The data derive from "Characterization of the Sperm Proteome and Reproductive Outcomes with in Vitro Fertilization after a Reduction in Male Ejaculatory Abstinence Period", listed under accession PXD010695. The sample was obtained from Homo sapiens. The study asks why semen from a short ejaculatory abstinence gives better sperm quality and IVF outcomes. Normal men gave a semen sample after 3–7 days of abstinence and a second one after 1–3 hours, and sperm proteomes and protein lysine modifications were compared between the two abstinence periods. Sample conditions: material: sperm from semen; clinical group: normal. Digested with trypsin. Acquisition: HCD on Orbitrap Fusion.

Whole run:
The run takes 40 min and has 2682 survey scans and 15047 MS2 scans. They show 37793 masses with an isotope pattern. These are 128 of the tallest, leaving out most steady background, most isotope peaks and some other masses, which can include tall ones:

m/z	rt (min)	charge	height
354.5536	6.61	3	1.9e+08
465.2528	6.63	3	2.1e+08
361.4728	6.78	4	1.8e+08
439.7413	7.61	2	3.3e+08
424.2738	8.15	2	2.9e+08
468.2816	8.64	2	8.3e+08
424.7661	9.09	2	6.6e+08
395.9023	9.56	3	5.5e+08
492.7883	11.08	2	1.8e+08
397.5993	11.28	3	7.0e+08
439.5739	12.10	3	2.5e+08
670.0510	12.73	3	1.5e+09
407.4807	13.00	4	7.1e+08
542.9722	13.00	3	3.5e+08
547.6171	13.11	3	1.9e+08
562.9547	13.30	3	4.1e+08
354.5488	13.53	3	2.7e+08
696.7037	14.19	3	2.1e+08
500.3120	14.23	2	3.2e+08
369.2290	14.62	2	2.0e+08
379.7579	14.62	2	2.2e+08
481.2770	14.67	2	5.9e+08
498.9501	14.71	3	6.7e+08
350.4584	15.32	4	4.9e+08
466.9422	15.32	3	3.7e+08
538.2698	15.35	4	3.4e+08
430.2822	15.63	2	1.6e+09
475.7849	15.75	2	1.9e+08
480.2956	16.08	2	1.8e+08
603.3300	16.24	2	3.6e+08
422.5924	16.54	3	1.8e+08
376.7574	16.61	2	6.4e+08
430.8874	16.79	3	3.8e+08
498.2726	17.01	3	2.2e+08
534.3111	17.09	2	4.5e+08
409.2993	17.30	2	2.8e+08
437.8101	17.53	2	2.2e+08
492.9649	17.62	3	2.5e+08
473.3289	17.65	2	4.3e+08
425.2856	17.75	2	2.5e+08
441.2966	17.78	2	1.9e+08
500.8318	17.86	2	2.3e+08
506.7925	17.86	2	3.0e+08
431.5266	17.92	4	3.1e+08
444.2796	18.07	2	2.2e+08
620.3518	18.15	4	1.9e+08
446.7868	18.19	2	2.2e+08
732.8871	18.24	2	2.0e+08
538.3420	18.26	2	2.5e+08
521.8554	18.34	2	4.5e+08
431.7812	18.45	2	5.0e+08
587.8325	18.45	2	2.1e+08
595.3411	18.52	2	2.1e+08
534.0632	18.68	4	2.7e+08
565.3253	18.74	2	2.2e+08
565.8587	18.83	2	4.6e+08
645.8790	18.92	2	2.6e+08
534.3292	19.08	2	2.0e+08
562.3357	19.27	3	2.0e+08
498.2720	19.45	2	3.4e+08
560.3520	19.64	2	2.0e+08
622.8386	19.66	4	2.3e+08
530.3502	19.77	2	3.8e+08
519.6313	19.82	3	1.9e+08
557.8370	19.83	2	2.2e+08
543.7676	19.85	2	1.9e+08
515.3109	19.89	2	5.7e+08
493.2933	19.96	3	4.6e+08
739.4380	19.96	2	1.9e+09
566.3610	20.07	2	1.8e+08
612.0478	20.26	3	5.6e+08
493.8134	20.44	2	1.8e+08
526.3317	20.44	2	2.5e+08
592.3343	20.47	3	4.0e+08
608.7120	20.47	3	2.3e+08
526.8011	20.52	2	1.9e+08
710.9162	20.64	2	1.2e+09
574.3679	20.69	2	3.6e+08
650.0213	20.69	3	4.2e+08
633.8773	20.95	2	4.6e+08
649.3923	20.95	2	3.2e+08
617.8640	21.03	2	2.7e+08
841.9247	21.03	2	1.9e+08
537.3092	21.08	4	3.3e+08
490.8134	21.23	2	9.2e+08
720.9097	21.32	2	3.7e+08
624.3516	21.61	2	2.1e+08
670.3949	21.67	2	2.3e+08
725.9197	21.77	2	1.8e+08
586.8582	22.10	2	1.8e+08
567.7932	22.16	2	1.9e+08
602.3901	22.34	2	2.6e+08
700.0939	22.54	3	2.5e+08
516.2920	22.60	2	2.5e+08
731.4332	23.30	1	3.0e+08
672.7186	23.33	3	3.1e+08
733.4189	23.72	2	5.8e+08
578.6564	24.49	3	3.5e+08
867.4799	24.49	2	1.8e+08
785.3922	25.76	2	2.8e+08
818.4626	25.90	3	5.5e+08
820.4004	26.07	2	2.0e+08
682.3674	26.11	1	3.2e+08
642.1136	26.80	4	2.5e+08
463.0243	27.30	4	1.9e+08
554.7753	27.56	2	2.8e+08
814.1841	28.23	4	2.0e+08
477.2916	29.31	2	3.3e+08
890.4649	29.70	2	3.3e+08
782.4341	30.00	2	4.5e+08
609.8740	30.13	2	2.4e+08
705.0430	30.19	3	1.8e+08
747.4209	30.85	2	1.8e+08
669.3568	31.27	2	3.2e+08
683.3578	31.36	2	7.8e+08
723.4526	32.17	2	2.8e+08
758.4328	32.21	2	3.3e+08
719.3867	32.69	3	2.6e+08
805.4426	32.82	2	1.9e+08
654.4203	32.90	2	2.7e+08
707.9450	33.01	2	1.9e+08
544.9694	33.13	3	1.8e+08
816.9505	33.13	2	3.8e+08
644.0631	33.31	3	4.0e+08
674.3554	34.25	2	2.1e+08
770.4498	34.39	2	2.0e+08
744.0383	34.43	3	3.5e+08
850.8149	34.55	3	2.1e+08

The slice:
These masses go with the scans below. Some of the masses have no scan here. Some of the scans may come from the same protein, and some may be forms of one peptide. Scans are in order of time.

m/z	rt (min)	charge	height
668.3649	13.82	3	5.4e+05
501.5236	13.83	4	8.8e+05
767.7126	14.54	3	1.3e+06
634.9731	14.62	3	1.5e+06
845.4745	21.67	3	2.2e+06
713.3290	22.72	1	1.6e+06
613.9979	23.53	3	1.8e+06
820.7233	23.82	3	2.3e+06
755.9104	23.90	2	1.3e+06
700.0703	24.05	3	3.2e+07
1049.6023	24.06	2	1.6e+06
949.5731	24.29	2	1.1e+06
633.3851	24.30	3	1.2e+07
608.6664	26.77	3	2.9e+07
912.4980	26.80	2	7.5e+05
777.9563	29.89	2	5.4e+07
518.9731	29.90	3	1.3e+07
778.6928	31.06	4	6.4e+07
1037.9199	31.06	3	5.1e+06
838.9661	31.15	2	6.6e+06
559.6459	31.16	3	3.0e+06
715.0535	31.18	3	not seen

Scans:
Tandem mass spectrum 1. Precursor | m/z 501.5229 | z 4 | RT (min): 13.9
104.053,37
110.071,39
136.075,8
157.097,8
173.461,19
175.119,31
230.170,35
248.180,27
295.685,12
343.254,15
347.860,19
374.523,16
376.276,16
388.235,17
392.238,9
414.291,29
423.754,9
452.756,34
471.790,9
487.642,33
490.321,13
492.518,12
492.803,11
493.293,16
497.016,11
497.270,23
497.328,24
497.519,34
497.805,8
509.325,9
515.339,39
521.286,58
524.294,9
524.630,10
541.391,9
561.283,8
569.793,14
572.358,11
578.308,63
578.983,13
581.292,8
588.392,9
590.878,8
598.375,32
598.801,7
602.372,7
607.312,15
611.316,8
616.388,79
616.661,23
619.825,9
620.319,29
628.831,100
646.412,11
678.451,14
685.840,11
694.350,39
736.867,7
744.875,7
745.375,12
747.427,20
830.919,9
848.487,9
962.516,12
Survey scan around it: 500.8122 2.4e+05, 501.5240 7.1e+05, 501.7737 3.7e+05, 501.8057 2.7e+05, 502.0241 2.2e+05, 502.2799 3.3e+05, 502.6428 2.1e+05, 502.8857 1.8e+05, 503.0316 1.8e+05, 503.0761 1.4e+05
Assignments: imm. M 104.053; imm. H 110.071; y1 175.119; whole tag 230.170; b1 343.254; y6^3 347.860; y4^2 388.235; b2 414.291; y5^2 452.756; parent-NH3^4 497.270; b3-H2O 497.328; parent-NH3^4+i 497.519; b3 515.339; y6^2 521.286; y7-NH3^2 569.793; y7^2 578.308; a4 588.392; b4-H2O 598.375; b4 616.388; y8-H2O^2 619.825; y8-NH3^2 620.319; y8^2 628.831; y9-NH3^2 685.840; y9^2 694.350; y10^2 744.875; y10^2+i 745.375; b5 747.427; y12^2 830.919; b7 962.516
ID: (tmt)-LATTMTNHEK(tmt)NER, near certain, 99%

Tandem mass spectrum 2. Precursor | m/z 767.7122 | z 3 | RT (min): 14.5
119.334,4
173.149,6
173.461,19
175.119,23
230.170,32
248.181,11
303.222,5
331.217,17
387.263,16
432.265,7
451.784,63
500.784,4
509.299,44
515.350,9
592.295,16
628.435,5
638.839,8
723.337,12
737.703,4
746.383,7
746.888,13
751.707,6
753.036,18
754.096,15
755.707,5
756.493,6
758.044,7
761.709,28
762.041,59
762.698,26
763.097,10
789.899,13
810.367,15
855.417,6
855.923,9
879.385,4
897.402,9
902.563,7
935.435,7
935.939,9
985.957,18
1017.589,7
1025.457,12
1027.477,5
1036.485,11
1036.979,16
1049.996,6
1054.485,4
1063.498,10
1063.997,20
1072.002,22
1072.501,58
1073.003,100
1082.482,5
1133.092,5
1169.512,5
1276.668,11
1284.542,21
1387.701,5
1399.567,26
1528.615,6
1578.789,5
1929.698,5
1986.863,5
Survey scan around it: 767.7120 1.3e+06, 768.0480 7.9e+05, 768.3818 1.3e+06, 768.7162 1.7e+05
Assignments: y1 175.119; whole tag 230.170; a1 303.222; b1 331.217; y4^2 387.263; b2 432.265; y5^2 451.784; y6-NH3^2 500.784; y6^2 509.299; y2-NH3 515.350; b3 592.295; y3-NH3 628.435; y9^2 638.839; b4 723.337; y11^2 746.383; y11^2+i 746.888; y4-NH3 756.493; parent-H2O^3 761.709; parent-NH3^3 762.041; y12^2 789.899; b5 810.367; y13^2 855.417; y13^2+i 855.923; b6-H2O 879.385; b6 897.402; y5 902.563; y14^2 935.435; y14^2+i 935.939; y15^2 985.957; y6 1017.589; b7 1025.457; a8 1054.485; b8 1082.482; b9 1169.512; y9 1276.668; b10 1284.542; y10-NH3 1387.701; b11 1399.567; b12 1528.615; y12 1578.789
ID: (tmt)-TTC(cam)MSSQGSDDEQIK(tmt)R, near certain, 99%

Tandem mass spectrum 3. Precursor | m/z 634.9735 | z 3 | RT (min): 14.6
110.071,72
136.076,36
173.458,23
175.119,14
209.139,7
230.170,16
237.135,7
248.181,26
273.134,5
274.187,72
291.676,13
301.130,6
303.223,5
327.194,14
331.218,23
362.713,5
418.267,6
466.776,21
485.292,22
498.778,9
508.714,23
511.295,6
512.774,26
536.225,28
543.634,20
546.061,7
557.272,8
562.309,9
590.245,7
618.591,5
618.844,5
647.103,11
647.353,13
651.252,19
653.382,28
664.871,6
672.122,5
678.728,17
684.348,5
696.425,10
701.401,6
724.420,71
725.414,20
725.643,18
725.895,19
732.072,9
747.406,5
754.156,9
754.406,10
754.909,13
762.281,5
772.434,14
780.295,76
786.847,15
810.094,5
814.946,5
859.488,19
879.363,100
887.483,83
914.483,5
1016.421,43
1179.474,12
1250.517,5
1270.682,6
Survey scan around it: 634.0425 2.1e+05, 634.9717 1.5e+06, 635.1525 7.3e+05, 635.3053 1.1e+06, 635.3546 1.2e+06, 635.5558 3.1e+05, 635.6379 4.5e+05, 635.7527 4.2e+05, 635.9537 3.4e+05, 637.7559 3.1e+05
Assignments: imm. H 110.071; imm. Y 136.076; y1 175.119; int HV-CO 209.139; whole tag 230.170; int HV 237.135; int YH-CO 273.134; int YH 301.130; a1 303.223; b1 331.218; b3 485.292; y8^2 508.714; b8^2 512.774; y4 536.225; int PGPAAY 557.272; b9^2 562.309; y9^2 590.245; y5 651.252; b5 653.382; b11^2 684.348; a6 696.425; b6 724.420; y6-H2O 762.281; y6 780.295; y14^2 786.847; a7 859.488; y7 879.363; b7 887.483; y8 1016.421; y9 1179.474; y10 1250.517
ID: (tmt)-TPGPAAYHVEDC(cam)NSR, near certain, 99%

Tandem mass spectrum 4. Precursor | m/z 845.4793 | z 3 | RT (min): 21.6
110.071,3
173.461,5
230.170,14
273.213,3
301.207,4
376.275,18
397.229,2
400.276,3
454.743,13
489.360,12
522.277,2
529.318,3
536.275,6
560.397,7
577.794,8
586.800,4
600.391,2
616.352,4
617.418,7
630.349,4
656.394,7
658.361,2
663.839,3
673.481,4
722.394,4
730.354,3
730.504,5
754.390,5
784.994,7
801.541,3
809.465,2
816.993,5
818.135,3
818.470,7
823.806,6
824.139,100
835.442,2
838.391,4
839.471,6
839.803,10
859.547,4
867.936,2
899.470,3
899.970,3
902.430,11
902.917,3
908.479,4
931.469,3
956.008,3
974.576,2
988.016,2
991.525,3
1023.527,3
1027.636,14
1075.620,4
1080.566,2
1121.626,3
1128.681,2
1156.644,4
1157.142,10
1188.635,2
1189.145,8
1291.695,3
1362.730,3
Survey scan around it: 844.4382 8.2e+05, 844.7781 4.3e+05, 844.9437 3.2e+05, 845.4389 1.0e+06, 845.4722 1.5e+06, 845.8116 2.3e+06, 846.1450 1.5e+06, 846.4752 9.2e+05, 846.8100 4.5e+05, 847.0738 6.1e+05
Assignments: whole tag 230.170; a1 273.213; b1 301.207; y1 376.275; b2 400.276; y2 489.360; b3 529.318; y3 560.397; b7^2 630.349; b4 658.361; y4 673.481; b9^2 754.390; y10-CH4SO^2 784.994; y5 801.541; y10^2 816.993; parent-CH4SO^3 824.139; parent-H2O^3 839.471; parent-NH3^3 839.803; b6 902.430; b12^2 931.469; b13^2 988.016; b14^2 1023.527; y7 1027.636; y8 1128.681
ID: (tmt)-AVEEEDK(tmt)M(ox)TPEQLAIK(tmt), very likely, 90%
Further peaks fit a co-eluting peptide: (tmt)-VQAQHDYTATDTDELQLK(tmt) (3+), giving y3 617.418; b4 656.394; y4 730.504; y5 859.547; b6 908.479; y6 974.576; y7 1075.620; y9 1291.695; y10 1362.730

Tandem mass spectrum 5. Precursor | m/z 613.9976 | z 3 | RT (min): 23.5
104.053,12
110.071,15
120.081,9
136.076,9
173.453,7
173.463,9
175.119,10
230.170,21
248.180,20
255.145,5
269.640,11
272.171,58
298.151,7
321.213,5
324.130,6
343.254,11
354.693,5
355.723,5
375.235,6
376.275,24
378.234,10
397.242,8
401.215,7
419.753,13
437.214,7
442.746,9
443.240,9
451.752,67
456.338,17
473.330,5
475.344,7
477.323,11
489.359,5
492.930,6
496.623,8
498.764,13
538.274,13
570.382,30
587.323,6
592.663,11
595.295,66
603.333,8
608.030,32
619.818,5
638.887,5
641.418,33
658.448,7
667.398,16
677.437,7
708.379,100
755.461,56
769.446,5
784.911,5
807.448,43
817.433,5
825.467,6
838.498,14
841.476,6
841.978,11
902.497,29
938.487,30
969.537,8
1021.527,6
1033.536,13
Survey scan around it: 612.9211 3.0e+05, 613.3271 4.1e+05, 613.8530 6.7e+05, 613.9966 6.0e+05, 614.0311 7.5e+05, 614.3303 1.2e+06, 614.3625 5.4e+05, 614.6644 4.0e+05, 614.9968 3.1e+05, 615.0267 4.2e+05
Assignments: imm. M 104.053; imm. H 110.071; y1 175.119; whole tag 230.170; y2-NH3 255.145; y4^2 269.640; y2 272.171; y5^2 298.151; int GHE 324.130; b1 343.254; y6^2 354.693; y3 401.215; int LGHE 437.214; b2 456.338; y4 538.274; b3 570.382; parent-CH4SO^3 592.663; y5 595.295; b4 641.418; y6 708.379; b5 755.461; b12^2 784.911; y7 807.448; b6-CH4SO 838.498; b6 902.497; y8 938.487; b7-CH4SO 969.537; y9-CH4SO 1021.527; b7 1033.536
ID: (tmt)-LINANM(ox)MVLGHEPR, near certain, 99%

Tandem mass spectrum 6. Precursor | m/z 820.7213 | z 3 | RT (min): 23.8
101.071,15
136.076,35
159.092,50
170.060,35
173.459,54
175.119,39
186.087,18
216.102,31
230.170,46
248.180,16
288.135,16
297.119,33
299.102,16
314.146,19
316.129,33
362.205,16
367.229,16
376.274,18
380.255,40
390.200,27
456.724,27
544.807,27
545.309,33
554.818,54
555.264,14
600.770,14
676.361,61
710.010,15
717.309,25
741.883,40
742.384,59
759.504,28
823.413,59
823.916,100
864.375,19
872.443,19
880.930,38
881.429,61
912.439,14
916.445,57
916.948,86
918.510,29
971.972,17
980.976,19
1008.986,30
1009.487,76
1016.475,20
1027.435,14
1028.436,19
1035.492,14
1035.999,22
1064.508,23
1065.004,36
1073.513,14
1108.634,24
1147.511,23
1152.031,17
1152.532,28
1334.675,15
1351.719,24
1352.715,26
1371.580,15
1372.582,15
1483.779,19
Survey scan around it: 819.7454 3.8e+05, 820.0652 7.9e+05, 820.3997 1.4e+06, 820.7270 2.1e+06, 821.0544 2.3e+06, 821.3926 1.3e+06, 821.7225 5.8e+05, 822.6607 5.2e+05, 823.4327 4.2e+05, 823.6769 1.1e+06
Assignments: imm. Q 101.071; imm. Y 136.076; imm. W 159.092; y1 175.119; whole tag 230.170; a2 288.135; int QGQ 314.146; b2 316.129; y4^2 380.255; y7^2 554.818; y10^2 676.361; y11^2 741.883; y11^2+i 742.384; y4 759.504; y12^2 823.413; y12^2+i 823.916; y13^2 880.930; y13^2+i 881.429; y14^2 916.445; y14^2+i 916.948; y16^2 1008.986; y17-NH3^2 1064.508; y17-NH3^2+i 1065.004; y7 1108.634; y10 1351.719; y10+i 1352.715
ID: WEQGQADYMGADSFDNIK(tmt)R, near certain, 99%

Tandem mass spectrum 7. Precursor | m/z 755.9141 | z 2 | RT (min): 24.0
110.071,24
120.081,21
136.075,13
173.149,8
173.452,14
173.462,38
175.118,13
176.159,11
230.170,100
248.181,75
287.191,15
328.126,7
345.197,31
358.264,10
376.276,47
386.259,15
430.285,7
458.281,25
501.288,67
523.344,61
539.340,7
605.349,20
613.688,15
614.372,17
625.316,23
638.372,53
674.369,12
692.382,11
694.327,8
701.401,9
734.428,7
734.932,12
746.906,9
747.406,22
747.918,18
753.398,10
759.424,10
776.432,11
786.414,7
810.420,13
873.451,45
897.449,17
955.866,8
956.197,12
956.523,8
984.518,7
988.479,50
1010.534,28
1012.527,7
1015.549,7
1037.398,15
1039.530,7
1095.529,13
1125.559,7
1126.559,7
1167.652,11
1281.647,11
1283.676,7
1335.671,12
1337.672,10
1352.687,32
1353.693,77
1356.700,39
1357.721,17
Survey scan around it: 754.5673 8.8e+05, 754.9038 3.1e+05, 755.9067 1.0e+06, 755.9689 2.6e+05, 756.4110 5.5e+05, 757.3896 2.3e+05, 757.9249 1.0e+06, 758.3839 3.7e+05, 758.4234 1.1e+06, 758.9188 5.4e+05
Assignments: imm. F 120.081; whole tag 230.170; b1 287.191; a2 358.264; y1 376.276; b2 386.259; b3 501.288; y2 523.344; b4 614.372; y3 638.372; b5 701.401; parent-H2O^2 746.906; y4 753.398; y5 810.420; b7 873.451; y6 897.449; b8 988.479; y7 1010.534; y8 1125.559; y8+i 1126.559
ID: (tmt)-GVDLSGN(deam)DFK(tmt), near certain, 99%

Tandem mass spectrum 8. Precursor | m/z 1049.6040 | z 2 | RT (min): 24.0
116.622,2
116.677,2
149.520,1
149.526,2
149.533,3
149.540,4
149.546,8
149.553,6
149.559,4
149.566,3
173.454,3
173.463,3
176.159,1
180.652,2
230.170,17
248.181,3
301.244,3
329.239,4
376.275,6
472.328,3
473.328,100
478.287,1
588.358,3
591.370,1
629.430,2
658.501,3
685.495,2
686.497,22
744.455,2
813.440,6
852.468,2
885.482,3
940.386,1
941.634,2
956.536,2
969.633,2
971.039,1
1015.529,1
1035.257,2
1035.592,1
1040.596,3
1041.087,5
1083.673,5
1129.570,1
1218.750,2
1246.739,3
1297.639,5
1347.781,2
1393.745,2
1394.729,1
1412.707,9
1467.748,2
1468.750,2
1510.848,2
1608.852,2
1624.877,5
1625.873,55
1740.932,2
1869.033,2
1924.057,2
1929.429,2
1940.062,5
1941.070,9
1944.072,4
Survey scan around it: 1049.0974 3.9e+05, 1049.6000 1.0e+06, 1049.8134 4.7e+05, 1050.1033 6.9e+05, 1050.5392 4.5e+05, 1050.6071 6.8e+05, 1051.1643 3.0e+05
Assignments: whole tag 230.170; a1 301.244; b1 329.239; y1 376.275; y2 473.328; y3 588.358; a2 658.501; b2 686.497; b9^2 813.440; y5 852.468; y10^2 885.482; a4 941.634; b4 969.633; y6 1015.529; parent-H2O^2 1040.596; parent-NH3^2 1041.087; b5 1083.673; y7 1129.570; b6 1246.739; y8-H2O 1297.639; b7 1347.781; y9 1412.707; b8 1510.848; b9-NH3 1608.852; b9 1625.873
ID: (tmt)-VK(tmt)PWNYTYDPK(tmt), near certain, 99%

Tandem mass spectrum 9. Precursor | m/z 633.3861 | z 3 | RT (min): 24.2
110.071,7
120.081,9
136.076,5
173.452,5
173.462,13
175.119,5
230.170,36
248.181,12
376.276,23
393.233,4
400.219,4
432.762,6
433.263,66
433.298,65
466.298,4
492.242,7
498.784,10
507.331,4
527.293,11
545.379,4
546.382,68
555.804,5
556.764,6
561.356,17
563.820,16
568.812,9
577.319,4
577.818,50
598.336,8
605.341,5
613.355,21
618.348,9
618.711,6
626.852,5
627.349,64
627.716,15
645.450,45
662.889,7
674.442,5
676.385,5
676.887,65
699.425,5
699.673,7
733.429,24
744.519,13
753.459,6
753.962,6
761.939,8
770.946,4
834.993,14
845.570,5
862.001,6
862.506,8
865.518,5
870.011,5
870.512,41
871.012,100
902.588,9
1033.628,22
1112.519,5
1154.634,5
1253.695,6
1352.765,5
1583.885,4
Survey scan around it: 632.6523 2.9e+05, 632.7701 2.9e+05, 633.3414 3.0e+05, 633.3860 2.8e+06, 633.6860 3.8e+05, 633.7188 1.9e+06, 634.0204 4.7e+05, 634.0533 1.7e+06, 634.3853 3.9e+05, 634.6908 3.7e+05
Assignments: imm. Y 136.076; whole tag 230.170; y1 376.276; b1 393.233; b3^2 433.263; y2 433.298; b4^2 498.784; b5^2 527.293; y3 546.382; b6-H2O^2 568.812; b6^2 577.818; b7-H2O^2 618.348; b7^2 627.349; y4 645.450; b8^2 676.887; b9^2 733.429; y5 744.519; y10^2 753.459; y10^2+i 753.962; b10^2 761.939; y6 845.570; b3 865.518; y7 902.588; y8 1033.628; b6 1154.634; b7 1253.695; b8 1352.765
ID: (tmt)-YK(tmt)DMGTVVLGK(tmt), near certain, 99%

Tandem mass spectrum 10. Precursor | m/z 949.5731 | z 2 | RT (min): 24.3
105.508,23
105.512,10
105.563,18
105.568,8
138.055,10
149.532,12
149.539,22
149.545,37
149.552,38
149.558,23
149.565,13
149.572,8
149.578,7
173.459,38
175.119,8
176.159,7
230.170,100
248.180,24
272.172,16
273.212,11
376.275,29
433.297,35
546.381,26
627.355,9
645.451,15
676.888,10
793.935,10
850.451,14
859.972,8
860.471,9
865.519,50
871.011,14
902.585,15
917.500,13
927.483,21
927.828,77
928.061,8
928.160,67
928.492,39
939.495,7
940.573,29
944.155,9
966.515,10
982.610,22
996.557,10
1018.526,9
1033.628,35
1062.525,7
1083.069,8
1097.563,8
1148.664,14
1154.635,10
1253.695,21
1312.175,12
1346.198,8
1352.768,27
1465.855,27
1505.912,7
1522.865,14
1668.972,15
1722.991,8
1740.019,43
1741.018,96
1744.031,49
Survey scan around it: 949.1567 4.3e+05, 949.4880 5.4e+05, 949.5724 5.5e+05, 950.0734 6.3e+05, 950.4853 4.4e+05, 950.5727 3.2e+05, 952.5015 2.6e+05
Same neutral mass as scan 9, at another charge and at about the same time. Recurring here: scan 9's b8, b8^2, y1, y2, y3, y4, y7 and y8.
Assignments: whole tag 230.170; y1 376.275; y2 433.297; y3 546.381; b7^2 627.355; y4 645.451; b8^2 676.888; b3 865.519; y7 902.585; parent-H2O^2 940.573; b4 996.557; y8 1033.628; y9 1148.664; b6 1154.635; b7 1253.695; b8 1352.768; b9 1465.855; y10 1505.912; b10 1522.865
ID: (tmt)-YK(tmt)DMGTVVLGK(tmt), near certain, 99%

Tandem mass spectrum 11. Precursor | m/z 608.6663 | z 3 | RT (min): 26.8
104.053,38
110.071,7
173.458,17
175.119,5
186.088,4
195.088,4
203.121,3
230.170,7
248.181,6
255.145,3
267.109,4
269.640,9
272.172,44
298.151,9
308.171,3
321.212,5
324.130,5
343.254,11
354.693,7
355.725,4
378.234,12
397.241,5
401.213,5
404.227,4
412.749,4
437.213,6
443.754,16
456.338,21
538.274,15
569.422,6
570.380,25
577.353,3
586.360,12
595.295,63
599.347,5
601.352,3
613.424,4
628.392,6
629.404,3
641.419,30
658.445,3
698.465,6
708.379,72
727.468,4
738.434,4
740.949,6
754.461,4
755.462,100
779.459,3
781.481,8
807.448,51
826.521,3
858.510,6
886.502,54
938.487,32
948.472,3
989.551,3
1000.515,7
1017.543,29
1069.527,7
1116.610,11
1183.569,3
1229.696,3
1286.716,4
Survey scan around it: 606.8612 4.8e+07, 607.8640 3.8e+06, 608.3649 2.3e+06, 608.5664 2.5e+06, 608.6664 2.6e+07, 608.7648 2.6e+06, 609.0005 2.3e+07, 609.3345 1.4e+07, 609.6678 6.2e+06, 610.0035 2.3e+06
Compared with scan 5, the neutral mass is about 15.99 Da lighter. The peaks in common include scan 5's y4, y4^2, y5, y5^2, y6, y6^2, y7 and y8. Moved by the same mass: scan 5's b6 to 886.502, b7 to 1017.543.
Assignments: imm. M 104.053; imm. H 110.071; y1 175.119; int NA 186.088; int GH 195.088; whole tag 230.170; y2-NH3 255.145; int HE 267.109; y4^2 269.640; y2 272.172; y5^2 298.151; int LGH 308.171; int GHE 324.130; b1 343.254; y6^2 354.693; y3 401.213; y7^2 404.227; int LGHE 437.213; b2 456.338; y4 538.274; b3 570.380; y5 595.295; a4 613.424; b4 641.419; y6 708.379; a5 727.468; b5-NH3 738.434; b5 755.462; y7 807.448; a6 858.510; b6 886.502; y8 938.487; a7 989.551; b7-NH3 1000.515; b7 1017.543; y9 1069.527; b8 1116.610; y10 1183.569; b9 1229.696; b10 1286.716
ID: (tmt)-LINANMMVLGHEPR, near certain, 99%

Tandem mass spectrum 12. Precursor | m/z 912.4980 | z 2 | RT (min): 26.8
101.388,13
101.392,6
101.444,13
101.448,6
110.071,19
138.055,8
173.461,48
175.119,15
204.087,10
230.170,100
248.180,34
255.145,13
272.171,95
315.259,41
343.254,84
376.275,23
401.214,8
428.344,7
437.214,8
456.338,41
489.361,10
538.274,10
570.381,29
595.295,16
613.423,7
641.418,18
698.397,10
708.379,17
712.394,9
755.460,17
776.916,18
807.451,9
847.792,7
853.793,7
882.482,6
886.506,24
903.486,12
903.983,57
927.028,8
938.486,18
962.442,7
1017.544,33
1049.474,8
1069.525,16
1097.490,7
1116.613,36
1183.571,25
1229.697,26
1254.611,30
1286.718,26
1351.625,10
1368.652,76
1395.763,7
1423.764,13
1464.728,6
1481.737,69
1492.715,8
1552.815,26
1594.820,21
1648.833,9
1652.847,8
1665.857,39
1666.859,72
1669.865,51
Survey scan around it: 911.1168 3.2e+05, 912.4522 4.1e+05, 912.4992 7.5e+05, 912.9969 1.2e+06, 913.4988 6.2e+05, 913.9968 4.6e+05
Same neutral mass as scan 11, in a different charge state and at about the same time. The peaks in common include that scan's y3, y4, y5, y6, y7, y8, y9 and y10.
Assignments: imm. H 110.071; y1 175.119; whole tag 230.170; y2-NH3 255.145; y2 272.171; a1 315.259; b1 343.254; y3 401.214; a2 428.344; int LGHE 437.214; b2 456.338; y4 538.274; b3 570.381; y5 595.295; a4 613.423; b4 641.418; y6 708.379; b11^2 712.394; b5 755.460; b12^2 776.916; y7 807.451; b6 886.506; parent-H2O^2 903.486; parent-NH3^2 903.983; y8 938.486; b7 1017.544; y9 1069.525; b8 1116.613; y10 1183.571; b9 1229.697; y11 1254.611; b10 1286.718; y12-NH3 1351.625; y12 1368.652; b11 1423.764; y13 1481.737; b12 1552.815
ID: (tmt)-LINANMMVLGHEPR, near certain, 99%

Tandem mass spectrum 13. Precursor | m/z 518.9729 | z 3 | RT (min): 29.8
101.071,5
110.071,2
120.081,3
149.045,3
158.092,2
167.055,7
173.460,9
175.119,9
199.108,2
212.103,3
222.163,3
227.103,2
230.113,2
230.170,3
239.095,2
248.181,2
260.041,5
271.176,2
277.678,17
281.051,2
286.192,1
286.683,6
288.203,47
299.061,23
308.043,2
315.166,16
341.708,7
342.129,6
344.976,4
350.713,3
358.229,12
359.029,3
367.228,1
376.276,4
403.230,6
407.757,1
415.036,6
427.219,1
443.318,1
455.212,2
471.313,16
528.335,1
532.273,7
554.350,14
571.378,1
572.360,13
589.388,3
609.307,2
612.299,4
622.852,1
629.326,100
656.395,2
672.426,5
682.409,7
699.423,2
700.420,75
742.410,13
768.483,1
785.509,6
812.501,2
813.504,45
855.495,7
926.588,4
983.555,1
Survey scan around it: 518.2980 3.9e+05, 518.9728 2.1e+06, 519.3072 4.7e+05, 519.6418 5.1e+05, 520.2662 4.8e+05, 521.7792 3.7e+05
Assignments: imm. Q 101.071; y1-NH3 158.092; y1 175.119; int PE-CO 199.108; int TQ-H2O 212.103; int PE 227.103; int TQ 230.113; whole tag 230.170; y2-NH3 271.176; y2 288.203; y5^2 315.166; int PED 342.129; b1 358.229; y3 403.230; a2 443.318; int LPED 455.212; b2 471.313; y4 532.273; b3-H2O 554.350; b3 572.360; y5-NH3 612.299; y5 629.326; a4 672.426; b4-H2O 682.409; b4 700.420; y6 742.410; a5 785.509; b5 813.504; y7 855.495; b6 926.588; y8 983.555
ID: (tmt)-QITQLLPEDLR, near certain, 99%

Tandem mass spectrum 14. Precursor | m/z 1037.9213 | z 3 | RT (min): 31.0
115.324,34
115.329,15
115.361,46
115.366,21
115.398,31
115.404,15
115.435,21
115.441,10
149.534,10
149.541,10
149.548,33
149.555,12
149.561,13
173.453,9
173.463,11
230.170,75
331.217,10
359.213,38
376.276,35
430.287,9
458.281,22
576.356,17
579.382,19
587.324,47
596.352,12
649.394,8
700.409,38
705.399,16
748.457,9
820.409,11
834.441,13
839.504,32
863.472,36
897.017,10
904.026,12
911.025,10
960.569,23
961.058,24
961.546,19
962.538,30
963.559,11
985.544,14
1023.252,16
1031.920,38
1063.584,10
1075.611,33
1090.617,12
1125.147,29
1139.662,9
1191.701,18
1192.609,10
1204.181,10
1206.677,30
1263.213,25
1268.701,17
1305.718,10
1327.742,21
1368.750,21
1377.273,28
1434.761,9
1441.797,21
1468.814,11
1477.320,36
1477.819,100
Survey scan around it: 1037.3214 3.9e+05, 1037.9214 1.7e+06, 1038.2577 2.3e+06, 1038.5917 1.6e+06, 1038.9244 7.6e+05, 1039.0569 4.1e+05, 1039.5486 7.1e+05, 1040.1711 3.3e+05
Assignments: whole tag 230.170; a1 331.217; b1 359.213; y1 376.276; a2 430.287; b2 458.281; y3 576.356; b3 587.324; y6^2 596.352; b4 700.409; y4 705.399; y5 834.441; y8^2 839.504; b5 863.472; y9^2 904.026; y10^2 960.569; b6 962.538; parent-H2O^3 1031.920; b7 1063.584; y12^2 1075.611; y13^2 1125.147; b13^2 1139.662; y6 1191.701; b14^2 1204.181; y14^2 1206.677; y15^2 1263.213; b15^2 1268.701; b9 1305.718; y16^2 1327.742; b17^2 1368.750; y17^2 1377.273; b10 1434.761
ID: (tmt)-EVELYVTEIEK(tmt)EK(tmt)EEAEK(tmt), near certain, 99%

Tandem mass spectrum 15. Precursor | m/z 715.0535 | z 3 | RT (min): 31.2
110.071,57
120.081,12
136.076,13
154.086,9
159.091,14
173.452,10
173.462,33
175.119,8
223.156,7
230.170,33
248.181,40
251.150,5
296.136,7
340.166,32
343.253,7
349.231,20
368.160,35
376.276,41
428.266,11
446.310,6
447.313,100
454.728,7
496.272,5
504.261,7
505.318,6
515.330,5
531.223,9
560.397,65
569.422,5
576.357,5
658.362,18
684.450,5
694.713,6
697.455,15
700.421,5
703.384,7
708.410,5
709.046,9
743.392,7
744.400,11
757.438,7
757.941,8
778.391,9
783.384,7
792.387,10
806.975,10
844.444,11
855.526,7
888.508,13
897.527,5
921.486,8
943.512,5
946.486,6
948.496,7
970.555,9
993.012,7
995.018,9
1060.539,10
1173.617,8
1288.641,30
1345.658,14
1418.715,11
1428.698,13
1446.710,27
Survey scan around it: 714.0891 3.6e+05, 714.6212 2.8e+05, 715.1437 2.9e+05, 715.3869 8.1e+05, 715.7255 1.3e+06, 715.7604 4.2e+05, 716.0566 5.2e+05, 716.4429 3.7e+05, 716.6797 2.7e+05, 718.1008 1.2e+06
Assignments: imm. W 159.091; y1 175.119; whole tag 230.170; y3 428.266; a3 515.330; b4 658.362; parent-H2O^3 709.046; y13^2 743.392; y14-NH3^2 792.387; b5 844.444; y8 897.527; b6 943.512
ID: (tmt)-ALEDWVSSETSALPRPR, very likely, 90%

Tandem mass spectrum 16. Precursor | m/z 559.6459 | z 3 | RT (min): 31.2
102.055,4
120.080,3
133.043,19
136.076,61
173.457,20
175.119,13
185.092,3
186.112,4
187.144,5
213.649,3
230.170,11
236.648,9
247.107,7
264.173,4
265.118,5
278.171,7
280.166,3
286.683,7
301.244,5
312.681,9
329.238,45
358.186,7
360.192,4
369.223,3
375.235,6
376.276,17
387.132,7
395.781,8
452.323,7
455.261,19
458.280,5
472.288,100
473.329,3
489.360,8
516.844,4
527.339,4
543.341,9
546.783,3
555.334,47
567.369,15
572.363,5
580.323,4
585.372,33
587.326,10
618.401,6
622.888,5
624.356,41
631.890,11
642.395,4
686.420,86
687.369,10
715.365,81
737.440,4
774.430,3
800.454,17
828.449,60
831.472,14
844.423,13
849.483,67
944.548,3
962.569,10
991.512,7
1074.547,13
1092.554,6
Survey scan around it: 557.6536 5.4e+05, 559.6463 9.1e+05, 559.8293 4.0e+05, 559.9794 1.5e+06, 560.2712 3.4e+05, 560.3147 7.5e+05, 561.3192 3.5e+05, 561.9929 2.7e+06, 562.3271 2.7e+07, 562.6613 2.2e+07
Assignments: imm. E 102.055; imm. C(cam) 133.043; imm. Y 136.076; y1 175.119; int PS 185.092; whole tag 230.170; y4^2 236.648; int YT-H2O 247.107; int YT 265.118; a1 301.244; b1 329.238; y3 375.235; int PEC(cam) 387.132; y4-NH3 455.261; y4 472.288; a3 527.339; b3 555.334; y5 585.372; y6 686.420; a4 687.369; b4 715.365; a5 800.454; b5 828.449; y7-H2O 831.472; y7 849.483; y8-H2O 944.548; y8 962.569; b6 991.512; b7-H2O 1074.547; b7 1092.554
ID: (tmt)-VPEC(cam)LYTLPSLR, near certain, 99%

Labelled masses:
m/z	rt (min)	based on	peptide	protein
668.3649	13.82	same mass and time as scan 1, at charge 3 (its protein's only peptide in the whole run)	(tmt)-LATTMTNHEK(tmt)NER	ABCG2 (rests on one peptide)
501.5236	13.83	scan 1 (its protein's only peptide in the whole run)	(tmt)-LATTMTNHEK(tmt)NER	ABCG2 (rests on one peptide)
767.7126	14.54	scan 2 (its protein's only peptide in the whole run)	(tmt)-TTC(cam)MSSQGSDDEQIK(tmt)R	SEPTIN10 (rests on one peptide)
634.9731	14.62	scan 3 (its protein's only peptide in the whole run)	(tmt)-TPGPAAYHVEDC(cam)NSR	STPG3 (rests on one peptide)
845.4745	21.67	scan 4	(tmt)-AVEEEDK(tmt)M(ox)TPEQLAIK(tmt)	PSMD14
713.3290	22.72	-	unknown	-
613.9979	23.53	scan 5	(tmt)-LINANM(ox)MVLGHEPR	PSMD14
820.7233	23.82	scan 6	WEQGQADYMGADSFDNIK(tmt)R	GYG1
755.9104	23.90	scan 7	(tmt)-GVDLSGN(deam)DFK(tmt)	FLII
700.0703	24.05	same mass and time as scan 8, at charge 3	(tmt)-VK(tmt)PWNYTYDPK(tmt)	GYG1
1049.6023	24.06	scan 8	(tmt)-VK(tmt)PWNYTYDPK(tmt)	GYG1
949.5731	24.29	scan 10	(tmt)-YK(tmt)DMGTVVLGK(tmt)	GSPT1 (or a close relative)
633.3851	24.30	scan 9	(tmt)-YK(tmt)DMGTVVLGK(tmt)	GSPT1 (or a close relative)
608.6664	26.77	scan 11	(tmt)-LINANMMVLGHEPR	PSMD14
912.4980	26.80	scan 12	(tmt)-LINANMMVLGHEPR	PSMD14
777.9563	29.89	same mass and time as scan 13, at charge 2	(tmt)-QITQLLPEDLR	HDDC2
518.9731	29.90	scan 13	(tmt)-QITQLLPEDLR	HDDC2
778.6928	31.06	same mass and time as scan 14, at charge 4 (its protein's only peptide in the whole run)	(tmt)-EVELYVTEIEK(tmt)EK(tmt)EEAEK(tmt)	PSMA8 (or a close relative) (rests on one peptide)
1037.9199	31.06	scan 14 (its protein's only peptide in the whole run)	(tmt)-EVELYVTEIEK(tmt)EK(tmt)EEAEK(tmt)	PSMA8 (or a close relative) (rests on one peptide)
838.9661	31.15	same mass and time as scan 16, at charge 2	(tmt)-VPEC(cam)LYTLPSLR	FLII
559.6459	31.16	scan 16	(tmt)-VPEC(cam)LYTLPSLR	FLII
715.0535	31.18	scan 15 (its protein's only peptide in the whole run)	(tmt)-ALEDWVSSETSALPRPR	DCAF8 (rests on one peptide)

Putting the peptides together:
- Scans 4, 5, 11 and 12: 2 peptides of 26S proteasome non-ATPase regulatory subunit 14 (PSMD14, O00487). These scans cover residues 162-175 and 258-273 of its 310 residues.
- Scans 6 and 8: 2 peptides of Glycogenin-1 (GYG1, P46976). These scans cover residues 217-227 and 325-343 of its 350 residues.
- Scans 7 and 16: 2 peptides of Protein flightless-1 homolog (FLII, Q13045). These scans cover residues 12-21 and 238-249 of its 1269 residues.